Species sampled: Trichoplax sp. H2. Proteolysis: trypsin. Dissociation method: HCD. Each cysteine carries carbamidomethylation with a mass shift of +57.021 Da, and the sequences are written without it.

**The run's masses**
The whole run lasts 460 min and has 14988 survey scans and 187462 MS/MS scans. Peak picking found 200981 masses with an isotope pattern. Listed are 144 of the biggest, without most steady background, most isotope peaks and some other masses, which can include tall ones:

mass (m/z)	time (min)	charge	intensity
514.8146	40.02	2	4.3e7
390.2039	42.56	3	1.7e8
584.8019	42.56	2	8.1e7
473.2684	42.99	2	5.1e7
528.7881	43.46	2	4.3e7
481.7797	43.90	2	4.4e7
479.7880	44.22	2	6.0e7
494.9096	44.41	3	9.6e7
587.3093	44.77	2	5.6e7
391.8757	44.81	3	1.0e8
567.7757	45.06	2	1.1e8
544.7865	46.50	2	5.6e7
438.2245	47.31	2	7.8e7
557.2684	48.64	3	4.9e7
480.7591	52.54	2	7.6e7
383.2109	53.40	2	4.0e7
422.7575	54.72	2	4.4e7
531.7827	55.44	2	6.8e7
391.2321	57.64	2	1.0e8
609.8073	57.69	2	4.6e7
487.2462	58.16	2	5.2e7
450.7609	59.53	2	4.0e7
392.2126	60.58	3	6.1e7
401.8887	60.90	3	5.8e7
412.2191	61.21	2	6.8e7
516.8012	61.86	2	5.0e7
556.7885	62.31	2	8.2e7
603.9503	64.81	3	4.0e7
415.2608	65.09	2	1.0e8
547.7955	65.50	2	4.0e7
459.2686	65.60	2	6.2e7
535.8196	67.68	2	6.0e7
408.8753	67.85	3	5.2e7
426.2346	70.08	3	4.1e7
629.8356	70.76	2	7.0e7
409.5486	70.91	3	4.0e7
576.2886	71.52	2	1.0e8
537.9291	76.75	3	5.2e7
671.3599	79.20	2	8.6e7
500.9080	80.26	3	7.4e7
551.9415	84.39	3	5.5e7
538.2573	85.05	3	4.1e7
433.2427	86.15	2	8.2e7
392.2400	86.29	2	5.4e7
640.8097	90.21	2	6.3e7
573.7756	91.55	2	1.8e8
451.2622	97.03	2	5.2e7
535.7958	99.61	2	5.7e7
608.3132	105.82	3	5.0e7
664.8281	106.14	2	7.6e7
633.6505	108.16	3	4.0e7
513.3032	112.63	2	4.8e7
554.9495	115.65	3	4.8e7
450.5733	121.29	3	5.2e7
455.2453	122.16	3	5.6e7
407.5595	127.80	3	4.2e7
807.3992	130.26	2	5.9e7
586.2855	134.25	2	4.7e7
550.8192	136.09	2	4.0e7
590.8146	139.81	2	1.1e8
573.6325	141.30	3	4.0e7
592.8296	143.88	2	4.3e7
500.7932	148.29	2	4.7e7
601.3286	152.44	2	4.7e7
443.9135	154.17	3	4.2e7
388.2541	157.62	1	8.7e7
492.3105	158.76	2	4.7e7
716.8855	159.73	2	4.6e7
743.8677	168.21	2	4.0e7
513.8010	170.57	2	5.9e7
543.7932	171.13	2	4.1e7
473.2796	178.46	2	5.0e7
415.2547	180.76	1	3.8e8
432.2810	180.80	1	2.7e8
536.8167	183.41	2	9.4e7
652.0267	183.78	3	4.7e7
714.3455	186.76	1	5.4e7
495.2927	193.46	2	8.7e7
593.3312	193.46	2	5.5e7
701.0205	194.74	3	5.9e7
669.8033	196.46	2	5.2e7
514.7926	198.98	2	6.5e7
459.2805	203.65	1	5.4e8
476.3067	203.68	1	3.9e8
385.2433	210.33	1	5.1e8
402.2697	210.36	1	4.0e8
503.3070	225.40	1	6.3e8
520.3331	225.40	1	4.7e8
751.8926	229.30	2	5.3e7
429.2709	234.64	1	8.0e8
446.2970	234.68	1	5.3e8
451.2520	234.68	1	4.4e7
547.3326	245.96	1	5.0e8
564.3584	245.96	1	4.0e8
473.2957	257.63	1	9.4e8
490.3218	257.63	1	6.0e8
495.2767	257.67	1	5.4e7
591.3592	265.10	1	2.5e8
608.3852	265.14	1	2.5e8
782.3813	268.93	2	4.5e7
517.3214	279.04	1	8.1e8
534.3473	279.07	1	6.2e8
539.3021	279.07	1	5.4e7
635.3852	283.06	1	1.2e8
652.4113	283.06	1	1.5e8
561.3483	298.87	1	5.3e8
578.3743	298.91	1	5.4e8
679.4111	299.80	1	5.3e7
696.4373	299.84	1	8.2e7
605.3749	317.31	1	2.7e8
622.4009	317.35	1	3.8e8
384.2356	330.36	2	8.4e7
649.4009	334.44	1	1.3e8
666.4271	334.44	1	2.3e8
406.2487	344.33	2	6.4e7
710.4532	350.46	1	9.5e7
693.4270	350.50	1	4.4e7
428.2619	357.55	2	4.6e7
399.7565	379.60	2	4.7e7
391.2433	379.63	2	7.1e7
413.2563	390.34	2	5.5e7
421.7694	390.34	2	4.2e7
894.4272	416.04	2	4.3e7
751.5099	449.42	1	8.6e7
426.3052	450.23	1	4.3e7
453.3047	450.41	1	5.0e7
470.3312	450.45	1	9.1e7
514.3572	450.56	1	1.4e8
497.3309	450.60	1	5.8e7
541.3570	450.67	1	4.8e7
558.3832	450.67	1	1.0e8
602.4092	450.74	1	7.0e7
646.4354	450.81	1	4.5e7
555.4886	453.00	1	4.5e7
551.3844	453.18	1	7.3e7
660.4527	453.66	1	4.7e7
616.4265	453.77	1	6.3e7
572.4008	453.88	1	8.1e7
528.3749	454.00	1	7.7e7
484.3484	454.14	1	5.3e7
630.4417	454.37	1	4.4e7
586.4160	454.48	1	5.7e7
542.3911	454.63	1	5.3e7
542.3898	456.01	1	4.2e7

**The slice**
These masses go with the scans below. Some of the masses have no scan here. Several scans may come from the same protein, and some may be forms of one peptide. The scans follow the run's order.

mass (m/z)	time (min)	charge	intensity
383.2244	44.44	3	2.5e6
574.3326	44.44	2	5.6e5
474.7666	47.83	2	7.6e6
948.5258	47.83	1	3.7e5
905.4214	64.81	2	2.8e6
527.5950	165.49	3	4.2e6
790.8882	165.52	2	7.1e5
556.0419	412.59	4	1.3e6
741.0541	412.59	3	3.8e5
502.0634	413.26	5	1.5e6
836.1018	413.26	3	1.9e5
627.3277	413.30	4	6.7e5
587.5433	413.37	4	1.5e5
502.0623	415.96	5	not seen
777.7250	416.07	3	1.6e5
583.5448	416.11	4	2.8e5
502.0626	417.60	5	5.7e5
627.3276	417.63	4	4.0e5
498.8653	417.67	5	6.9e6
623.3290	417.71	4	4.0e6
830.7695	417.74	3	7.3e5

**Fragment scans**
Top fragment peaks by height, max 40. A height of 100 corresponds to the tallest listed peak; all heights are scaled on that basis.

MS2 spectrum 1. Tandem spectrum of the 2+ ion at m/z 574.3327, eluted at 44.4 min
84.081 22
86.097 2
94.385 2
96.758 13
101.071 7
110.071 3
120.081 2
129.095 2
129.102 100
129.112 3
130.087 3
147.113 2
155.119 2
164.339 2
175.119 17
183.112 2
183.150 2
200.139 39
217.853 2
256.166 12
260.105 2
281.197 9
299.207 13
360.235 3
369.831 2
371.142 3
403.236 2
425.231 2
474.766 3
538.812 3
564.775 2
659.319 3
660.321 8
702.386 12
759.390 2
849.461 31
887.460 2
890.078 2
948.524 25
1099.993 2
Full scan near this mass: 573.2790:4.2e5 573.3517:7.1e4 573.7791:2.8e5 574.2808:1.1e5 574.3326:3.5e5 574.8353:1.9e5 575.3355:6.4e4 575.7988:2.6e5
Proposed peptide: AKVFENVGKR
Probability: 99%
Protein: Catalase (TRIADDRAFT_63434, B3SC13, Trichoplax adhaerens)
Ion assignments: 84.08 is Imm-K-NH3; 120.08 is Imm-F; 129.11 is Imm-R; 175.12 is y1+; 183.11 is b2-NH3+; 200.14 is b2+; 281.20 is b3-H2O+; 299.21 is b3+; 360.24 is y3+; 425.23 is y7++; 474.77 is y8++; 538.81 is y9++; 702.39 is y6+; 849.46 is y7+; 948.52 is y8+

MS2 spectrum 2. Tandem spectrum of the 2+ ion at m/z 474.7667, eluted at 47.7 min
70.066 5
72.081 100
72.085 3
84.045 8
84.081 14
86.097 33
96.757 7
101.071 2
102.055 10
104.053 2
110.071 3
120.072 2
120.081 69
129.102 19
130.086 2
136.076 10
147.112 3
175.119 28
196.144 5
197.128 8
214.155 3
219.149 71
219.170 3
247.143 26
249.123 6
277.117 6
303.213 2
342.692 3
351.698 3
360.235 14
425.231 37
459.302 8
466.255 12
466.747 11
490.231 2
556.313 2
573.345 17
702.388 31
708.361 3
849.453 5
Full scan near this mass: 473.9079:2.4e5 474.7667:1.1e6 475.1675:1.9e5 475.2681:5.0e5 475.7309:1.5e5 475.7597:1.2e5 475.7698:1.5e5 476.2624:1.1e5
Relative to scan 1, this peptide measures about 199.13 Da lighter. The peaks in common include scan 1's y1+, y3+, y6+, y7+ and y7++.
Proposed peptide: VFENVGKR
Probability: 99%
Protein: Catalase (TRIADDRAFT_63434, B3SC13, Trichoplax adhaerens)
Ion assignments: 72.08 is Imm-V; 84.05 is Imm-E-H2O; 84.08 is Imm-K-NH3; 102.06 is Imm-E; 120.08 is Imm-F; 175.12 is y1+; 219.15 is a2+; 247.14 is b2+; 249.12 is internal FE-CO; 277.12 is internal FE; 303.21 is y2+; 342.69 is y6-H2O++; 351.70 is y6++; 360.24 is y3+; 425.23 is y7++; 459.30 is y4+; 466.26 is prec-NH3++; 490.23 is b4+; 556.31 is y5-NH3+; 573.35 is y5+; 702.39 is y6+; 849.45 is y7+

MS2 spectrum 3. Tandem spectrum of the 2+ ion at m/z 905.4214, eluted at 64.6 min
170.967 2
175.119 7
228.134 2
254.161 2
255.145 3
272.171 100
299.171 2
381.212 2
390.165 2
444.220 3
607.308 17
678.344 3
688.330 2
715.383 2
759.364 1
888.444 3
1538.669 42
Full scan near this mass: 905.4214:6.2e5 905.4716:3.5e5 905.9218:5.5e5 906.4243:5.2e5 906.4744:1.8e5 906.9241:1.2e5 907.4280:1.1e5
Proposed peptide: FSTVGGESGSADTARDPR
Probability: 60%
Protein: Catalase (TRIADDRAFT_63434, B3SC13, Trichoplax adhaerens), if the peptide is right
Ion assignments: 175.12 is y1+; 254.16 is y2-H2O+; 255.15 is y2-NH3+; 272.17 is y2+; 444.22 is internal DTAR; 715.38 is y6+; 1538.67 is b16+

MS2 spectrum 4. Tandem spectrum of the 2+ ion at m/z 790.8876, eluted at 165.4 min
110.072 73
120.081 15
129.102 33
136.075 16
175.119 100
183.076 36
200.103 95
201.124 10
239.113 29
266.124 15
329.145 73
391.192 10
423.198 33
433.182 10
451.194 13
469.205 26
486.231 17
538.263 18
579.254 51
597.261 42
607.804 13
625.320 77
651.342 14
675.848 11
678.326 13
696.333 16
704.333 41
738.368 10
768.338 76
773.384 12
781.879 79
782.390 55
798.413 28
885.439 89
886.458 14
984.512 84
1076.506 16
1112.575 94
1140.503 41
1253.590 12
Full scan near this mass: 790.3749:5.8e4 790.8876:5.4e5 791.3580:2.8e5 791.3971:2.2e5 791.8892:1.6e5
Proposed peptide: ETTHQVSFLFTDR
Probability: 99%
Protein: Catalase (TRIADDRAFT_63434, B3SC13, Trichoplax adhaerens)
Ion assignments: 110.07 is Imm-H; 120.08 is Imm-F; 175.12 is y1+; 239.11 is internal TH; 266.12 is internal HQ; 391.19 is y3+; 451.19 is b4-H2O+; 469.21 is b4+; 538.26 is y4+; 579.25 is b5-H2O+; 597.26 is b5+; 625.32 is y10++; 651.34 is y5+; 675.85 is y11++; 678.33 is b6-H2O+; 696.33 is b6+; 781.88 is prec-H2O++; 798.41 is y6+; 885.44 is y7+; 984.51 is y8+; 1112.58 is y9+
Probable co-eluting peptide: AQEISGLDPDYAM[+15.9949]R, 2+, precursor 791.36. Ions: 200.10 is b2+; 329.15 is b3+; 768.34 is y6+; 1140.50 is y10+; 1253.59 is y11+

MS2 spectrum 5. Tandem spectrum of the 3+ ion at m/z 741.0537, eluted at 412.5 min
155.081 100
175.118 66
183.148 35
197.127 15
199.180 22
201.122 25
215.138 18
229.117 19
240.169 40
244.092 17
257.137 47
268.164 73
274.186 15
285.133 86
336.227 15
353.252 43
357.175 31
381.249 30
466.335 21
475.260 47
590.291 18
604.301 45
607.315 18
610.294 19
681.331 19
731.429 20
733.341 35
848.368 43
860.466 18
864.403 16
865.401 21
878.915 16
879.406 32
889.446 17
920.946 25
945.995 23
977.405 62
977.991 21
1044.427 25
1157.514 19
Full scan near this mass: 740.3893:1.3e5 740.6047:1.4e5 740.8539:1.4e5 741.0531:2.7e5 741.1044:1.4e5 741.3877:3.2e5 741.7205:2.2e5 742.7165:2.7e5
Proposed peptide: GPILLQDITLIDHM[+15.9949]AHFDR
Probability: 90%
Protein: Catalase (TRIADDRAFT_63434, B3SC13, Trichoplax adhaerens)
Ion assignments: 155.08 is b2+; 175.12 is y1+; 240.17 is a3+; 268.16 is b3+; 353.25 is a4+; 357.18 is internal LQD; 381.25 is b4+; 864.40 is y14++; 865.40 is y7-CH4SO+; 920.95 is y15++; 1044.43 is y8+; 1157.51 is y9+
Probable co-eluting peptide: HFPDLAEEAFDKQIDLIEDEESNVR, 4+, precursor 740.61. Ions: 274.19 is y2+; 285.13 is b2+; 475.26 is y4+; 604.30 is y5+; 610.29 is b5+; 681.33 is b6+; 733.34 is y6+; 848.37 is y7+; 977.41 is y8+

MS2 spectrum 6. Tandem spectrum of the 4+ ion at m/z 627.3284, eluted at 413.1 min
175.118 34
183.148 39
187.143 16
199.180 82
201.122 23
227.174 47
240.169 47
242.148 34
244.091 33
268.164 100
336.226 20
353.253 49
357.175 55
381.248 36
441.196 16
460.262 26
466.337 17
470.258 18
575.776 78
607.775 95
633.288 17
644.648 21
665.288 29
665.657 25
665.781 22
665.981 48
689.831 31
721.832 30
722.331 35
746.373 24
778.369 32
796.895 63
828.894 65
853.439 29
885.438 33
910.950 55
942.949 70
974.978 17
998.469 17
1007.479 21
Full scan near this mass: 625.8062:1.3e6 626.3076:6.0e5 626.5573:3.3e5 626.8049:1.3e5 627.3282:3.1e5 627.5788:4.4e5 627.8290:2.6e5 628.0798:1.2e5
Compared with scan 5, this peptide measures about 285.15 Da heavier. Recurring here: that scan's b3+, b4+ and y1+.
Proposed peptide: GPILLQDITLIDHM[+15.9949]AHFDRER
Probability: 99%
Protein: Catalase (TRIADDRAFT_63434, B3SC13, Trichoplax adhaerens)
Ion assignments: 175.12 is y1+; 240.17 is a3+; 268.16 is b3+; 353.25 is a4+; 357.18 is internal LQD; 381.25 is b4+; 460.26 is y3+; 470.26 is internal LLQD; 575.78 is y9-CH4SO++; 607.78 is y9++; 633.29 is y10-CH4SO++; 665.29 is y10++; 689.83 is y11-CH4SO++; 721.83 is y11++; 722.33 is y11++ isotope; 746.37 is y12-CH4SO++; 778.37 is y12++; 796.90 is y13-CH4SO++; 828.89 is y13++; 853.44 is y14-CH4SO++; 885.44 is y14++; 910.95 is y15-CH4SO++; 942.95 is y15++; 998.47 is y16-NH3++

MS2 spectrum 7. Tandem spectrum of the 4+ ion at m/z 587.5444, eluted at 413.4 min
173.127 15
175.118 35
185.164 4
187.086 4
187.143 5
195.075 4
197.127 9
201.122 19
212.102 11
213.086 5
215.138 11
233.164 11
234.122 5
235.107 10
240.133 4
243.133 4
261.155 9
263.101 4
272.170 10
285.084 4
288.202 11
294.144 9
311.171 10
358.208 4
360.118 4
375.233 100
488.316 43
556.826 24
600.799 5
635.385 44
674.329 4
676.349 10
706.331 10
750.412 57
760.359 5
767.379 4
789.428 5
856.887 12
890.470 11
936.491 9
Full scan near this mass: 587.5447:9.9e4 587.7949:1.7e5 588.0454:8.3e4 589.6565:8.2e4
Proposed peptide: NPVTHLKDPDM[+15.9949]FWDFISLR
Probability: 99%
Protein: Catalase (TRIADDRAFT_63434, B3SC13, Trichoplax adhaerens)
Ion assignments: 173.13 is internal VT-CO; 175.12 is y1+; 195.08 is b2-NH3+; 197.13 is internal PV; 201.12 is internal VT; 212.10 is b2+; 213.09 is internal DP; 235.11 is internal DF-CO; 263.10 is internal DF; 288.20 is y2+; 294.14 is b3-NH3+; 311.17 is b3+; 358.21 is y3-NH3+; 360.12 is internal PDM[+15.9949]; 375.23 is y3+; 488.32 is y4+; 635.39 is y5+; 706.33 is b12++; 750.41 is y6+; 856.89 is b14++; 936.49 is y7+

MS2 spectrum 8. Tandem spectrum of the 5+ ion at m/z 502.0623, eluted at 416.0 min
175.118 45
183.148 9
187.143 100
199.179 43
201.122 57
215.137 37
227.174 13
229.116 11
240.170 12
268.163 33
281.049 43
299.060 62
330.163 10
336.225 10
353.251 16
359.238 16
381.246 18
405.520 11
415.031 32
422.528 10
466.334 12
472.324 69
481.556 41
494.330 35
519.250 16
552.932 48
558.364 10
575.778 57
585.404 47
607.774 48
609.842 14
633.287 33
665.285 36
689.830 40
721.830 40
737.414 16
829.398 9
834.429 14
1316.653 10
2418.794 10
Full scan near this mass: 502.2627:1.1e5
The same neutral mass as scan 6, at another charge, but 3 min later. The peaks in common include scan 6's b3+, b4+, y1+, y9++, y10++ and y11++.
Proposed peptide: GPILLQDITLIDHM[+15.9949]AHFDRER
Probability: 99%
Protein: Catalase (TRIADDRAFT_63434, B3SC13, Trichoplax adhaerens)
Ion assignments: 175.12 is y1+; 240.17 is a3+; 268.16 is b3+; 330.16 is internal DIT; 353.25 is a4+; 381.25 is b4+; 405.52 is y9+++; 466.33 is a5+; 481.56 is y11+++; 494.33 is b5+; 519.25 is y12+++; 552.93 is y13+++; 575.78 is y9-CH4SO++; 607.77 is y9++; 633.29 is y10-CH4SO++; 665.29 is y10++; 689.83 is y11-CH4SO++; 721.83 is y11++; 737.41 is b7+

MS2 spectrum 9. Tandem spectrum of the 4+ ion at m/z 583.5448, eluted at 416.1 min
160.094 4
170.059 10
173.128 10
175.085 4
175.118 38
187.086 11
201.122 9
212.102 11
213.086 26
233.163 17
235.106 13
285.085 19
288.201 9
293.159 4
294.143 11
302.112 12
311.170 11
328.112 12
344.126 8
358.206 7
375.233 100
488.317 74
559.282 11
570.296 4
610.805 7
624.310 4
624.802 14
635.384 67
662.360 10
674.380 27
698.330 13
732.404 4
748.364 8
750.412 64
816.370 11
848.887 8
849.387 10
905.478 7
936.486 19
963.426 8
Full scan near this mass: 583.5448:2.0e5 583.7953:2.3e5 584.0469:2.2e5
Compared with scan 7, the neutral mass is about 16.00 Da lighter. Recurring here: scan 7's b3+, y1+, y2+, y3+, y4+, y5+, y6+ and y7+. Moved by the same mass, divided by the ion's charge: scan 7's b12++ to 698.33, b14++ to 848.89.
Proposed peptide: NPVTHLKDPDMFWDFISLR
Probability: 99%
Protein: Catalase (TRIADDRAFT_63434, B3SC13, Trichoplax adhaerens)
Ion assignments: 173.13 is internal VT-CO; 175.12 is y1+; 201.12 is internal VT; 212.10 is b2+; 213.09 is internal DP; 288.20 is y2+; 293.16 is b3-H2O+; 294.14 is b3-NH3+; 302.11 is internal WD; 311.17 is b3+; 328.11 is internal DPD; 344.13 is internal PDM; 358.21 is y3-NH3+; 375.23 is y3+; 488.32 is y4+; 559.28 is b10++; 624.80 is b11++; 635.38 is y5+; 662.36 is b6+; 698.33 is b12++; 732.40 is y6-H2O+; 750.41 is y6+; 848.89 is b14++; 849.39 is b14++ isotope; 905.48 is b8+; 936.49 is y7+

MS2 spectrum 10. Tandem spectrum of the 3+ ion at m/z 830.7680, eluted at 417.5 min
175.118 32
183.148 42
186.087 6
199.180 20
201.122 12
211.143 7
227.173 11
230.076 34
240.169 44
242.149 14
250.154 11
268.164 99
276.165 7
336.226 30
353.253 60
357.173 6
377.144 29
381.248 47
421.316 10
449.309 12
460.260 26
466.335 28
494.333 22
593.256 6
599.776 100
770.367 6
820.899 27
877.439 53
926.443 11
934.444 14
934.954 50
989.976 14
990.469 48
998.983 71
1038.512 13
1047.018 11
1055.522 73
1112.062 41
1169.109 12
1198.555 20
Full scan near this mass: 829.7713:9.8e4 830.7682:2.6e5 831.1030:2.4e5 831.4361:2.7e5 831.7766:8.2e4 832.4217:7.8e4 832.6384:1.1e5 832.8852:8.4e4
Relative to scan 8, this peptide measures about 15.99 Da lighter. The peaks in common include scan 8's b3+, b4+, b5+ and y1+. Shifted by that mass, divided by the ion's charge: that scan's y9++ to 599.78.
Proposed peptide: GPILLQDITLIDHMAHFDRER
Probability: 99%
Protein: Catalase (TRIADDRAFT_63434, B3SC13, Trichoplax adhaerens)
Ion assignments: 175.12 is y1+; 183.15 is internal PI-CO; 199.18 is internal IL-CO; 211.14 is internal PI; 227.17 is internal IL; 240.17 is a3+; 242.15 is internal LQ; 250.15 is b3-H2O+; 268.16 is b3+; 353.25 is a4+; 357.17 is internal LQD; 381.25 is b4+; 460.26 is y3+; 466.34 is a5+; 494.33 is b5+; 599.78 is y9++; 770.37 is y12++; 820.90 is y13++; 877.44 is y14++; 926.44 is y15-NH3++; 934.95 is y15++; 989.98 is y16-H2O++; 990.47 is y16-NH3++; 998.98 is y16++; 1047.02 is y17-NH3++; 1055.52 is y17++; 1112.06 is y18++; 1198.56 is y9+

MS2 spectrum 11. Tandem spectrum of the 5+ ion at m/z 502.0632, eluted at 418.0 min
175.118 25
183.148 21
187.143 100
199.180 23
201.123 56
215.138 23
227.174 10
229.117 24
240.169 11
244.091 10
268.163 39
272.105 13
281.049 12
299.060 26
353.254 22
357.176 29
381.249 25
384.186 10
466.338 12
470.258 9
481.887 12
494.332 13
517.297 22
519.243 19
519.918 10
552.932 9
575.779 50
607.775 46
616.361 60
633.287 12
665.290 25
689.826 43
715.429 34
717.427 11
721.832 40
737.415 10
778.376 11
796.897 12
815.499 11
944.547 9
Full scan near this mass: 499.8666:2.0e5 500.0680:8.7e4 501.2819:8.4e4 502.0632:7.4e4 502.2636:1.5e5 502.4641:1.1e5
The same precursor as scan 8, but 2 min later. Recurring here: that scan's b4+, b5+, b7+, y1+, y9++, y10++, y11++ and y13+++.
Proposed peptide: GPILLQDITLIDHM[+15.9949]AHFDRER
Probability: 99%
Protein: Catalase (TRIADDRAFT_63434, B3SC13, Trichoplax adhaerens)
Ion assignments: 175.12 is y1+; 240.17 is a3+; 268.16 is b3+; 353.25 is a4+; 357.18 is internal LQD; 381.25 is b4+; 466.34 is a5+; 470.26 is internal LLQD; 494.33 is b5+; 552.93 is y13+++; 575.78 is y9-CH4SO++; 607.78 is y9++; 633.29 is y10-CH4SO++; 665.29 is y10++; 721.83 is y11++; 737.42 is b7+; 778.38 is y12++

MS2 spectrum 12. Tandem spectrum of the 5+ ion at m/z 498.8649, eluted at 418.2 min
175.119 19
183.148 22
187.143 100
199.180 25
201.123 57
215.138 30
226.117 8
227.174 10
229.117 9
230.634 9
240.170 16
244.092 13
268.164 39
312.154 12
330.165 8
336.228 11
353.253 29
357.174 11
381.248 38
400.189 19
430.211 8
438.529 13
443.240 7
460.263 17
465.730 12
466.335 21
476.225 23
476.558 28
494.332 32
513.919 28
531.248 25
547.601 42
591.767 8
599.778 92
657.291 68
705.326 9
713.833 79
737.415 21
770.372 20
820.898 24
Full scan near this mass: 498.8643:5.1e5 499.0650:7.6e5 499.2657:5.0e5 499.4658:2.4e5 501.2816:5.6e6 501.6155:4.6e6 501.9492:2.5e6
The same neutral mass as scan 10, at another charge. The peaks in common include that scan's b3+, b4+, b5+, y1+, y3+, y9++, y12++ and y13++.
Proposed peptide: GPILLQDITLIDHMAHFDRER
Probability: 99%
Protein: Catalase (TRIADDRAFT_63434, B3SC13, Trichoplax adhaerens)
Ion assignments: 175.12 is y1+; 187.14 is internal IT-CO; 199.18 is internal IL-CO; 201.12 is internal DI-CO; 215.14 is internal IT; 227.17 is internal IL; 229.12 is internal DI; 230.63 is y3++; 240.17 is a3+; 244.09 is internal QD; 268.16 is b3+; 312.15 is internal DIT-H2O; 330.17 is internal DIT; 353.25 is a4+; 357.17 is internal LQD; 381.25 is b4+; 400.19 is y9+++; 430.21 is y6++; 438.53 is y10+++; 460.26 is y3+; 465.73 is y7++; 466.34 is a5+; 476.23 is y11+++; 476.56 is y11+++ isotope; 494.33 is b5+; 513.92 is y12+++; 531.25 is y8++; 547.60 is y13+++; 599.78 is y9++; 657.29 is y10++; 705.33 is y5-NH3+; 713.83 is y11++; 737.42 is b7+; 770.37 is y12++; 820.90 is y13++

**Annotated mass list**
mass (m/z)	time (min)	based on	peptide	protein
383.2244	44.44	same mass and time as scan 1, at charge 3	AKVFENVGKR	Catalase (B3SC13)
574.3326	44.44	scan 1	AKVFENVGKR	Catalase (B3SC13)
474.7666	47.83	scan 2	VFENVGKR	Catalase (B3SC13)
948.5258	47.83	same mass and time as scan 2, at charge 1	VFENVGKR	Catalase (B3SC13)
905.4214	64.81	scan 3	FSTVGGESGSADTARDPR (uncertain)	Catalase (B3SC13), if the peptide is right
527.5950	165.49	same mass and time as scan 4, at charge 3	ETTHQVSFLFTDR	Catalase (B3SC13)
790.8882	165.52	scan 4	ETTHQVSFLFTDR	Catalase (B3SC13)
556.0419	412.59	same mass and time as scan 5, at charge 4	GPILLQDITLIDHM[+15.9949]AHFDR	Catalase (B3SC13)
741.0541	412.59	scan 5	GPILLQDITLIDHM[+15.9949]AHFDR	Catalase (B3SC13)
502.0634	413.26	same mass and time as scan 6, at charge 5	GPILLQDITLIDHM[+15.9949]AHFDRER	Catalase (B3SC13)
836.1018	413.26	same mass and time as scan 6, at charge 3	GPILLQDITLIDHM[+15.9949]AHFDRER	Catalase (B3SC13)
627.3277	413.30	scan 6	GPILLQDITLIDHM[+15.9949]AHFDRER	Catalase (B3SC13)
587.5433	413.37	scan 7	NPVTHLKDPDM[+15.9949]FWDFISLR	Catalase (B3SC13)
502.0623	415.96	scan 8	GPILLQDITLIDHM[+15.9949]AHFDRER	Catalase (B3SC13)
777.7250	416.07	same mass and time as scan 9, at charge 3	NPVTHLKDPDMFWDFISLR	Catalase (B3SC13)
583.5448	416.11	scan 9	NPVTHLKDPDMFWDFISLR	Catalase (B3SC13)
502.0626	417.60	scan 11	GPILLQDITLIDHM[+15.9949]AHFDRER	Catalase (B3SC13)
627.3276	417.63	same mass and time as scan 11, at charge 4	GPILLQDITLIDHM[+15.9949]AHFDRER	Catalase (B3SC13)
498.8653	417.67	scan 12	GPILLQDITLIDHMAHFDRER	Catalase (B3SC13)
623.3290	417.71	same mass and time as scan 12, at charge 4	GPILLQDITLIDHMAHFDRER	Catalase (B3SC13)
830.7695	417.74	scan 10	GPILLQDITLIDHMAHFDRER	Catalase (B3SC13)

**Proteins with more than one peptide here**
- Scans 1, 2, 4, 5, 6, 7, 8, 9, 10, 11 and 12: 6 peptides of Catalase (TRIADDRAFT_63434, B3SC13, Trichoplax adhaerens). These scans cover residues 46-66, 95-104, 169-187 and 189-201 of its 506 residues. Scan 3 may belong here too.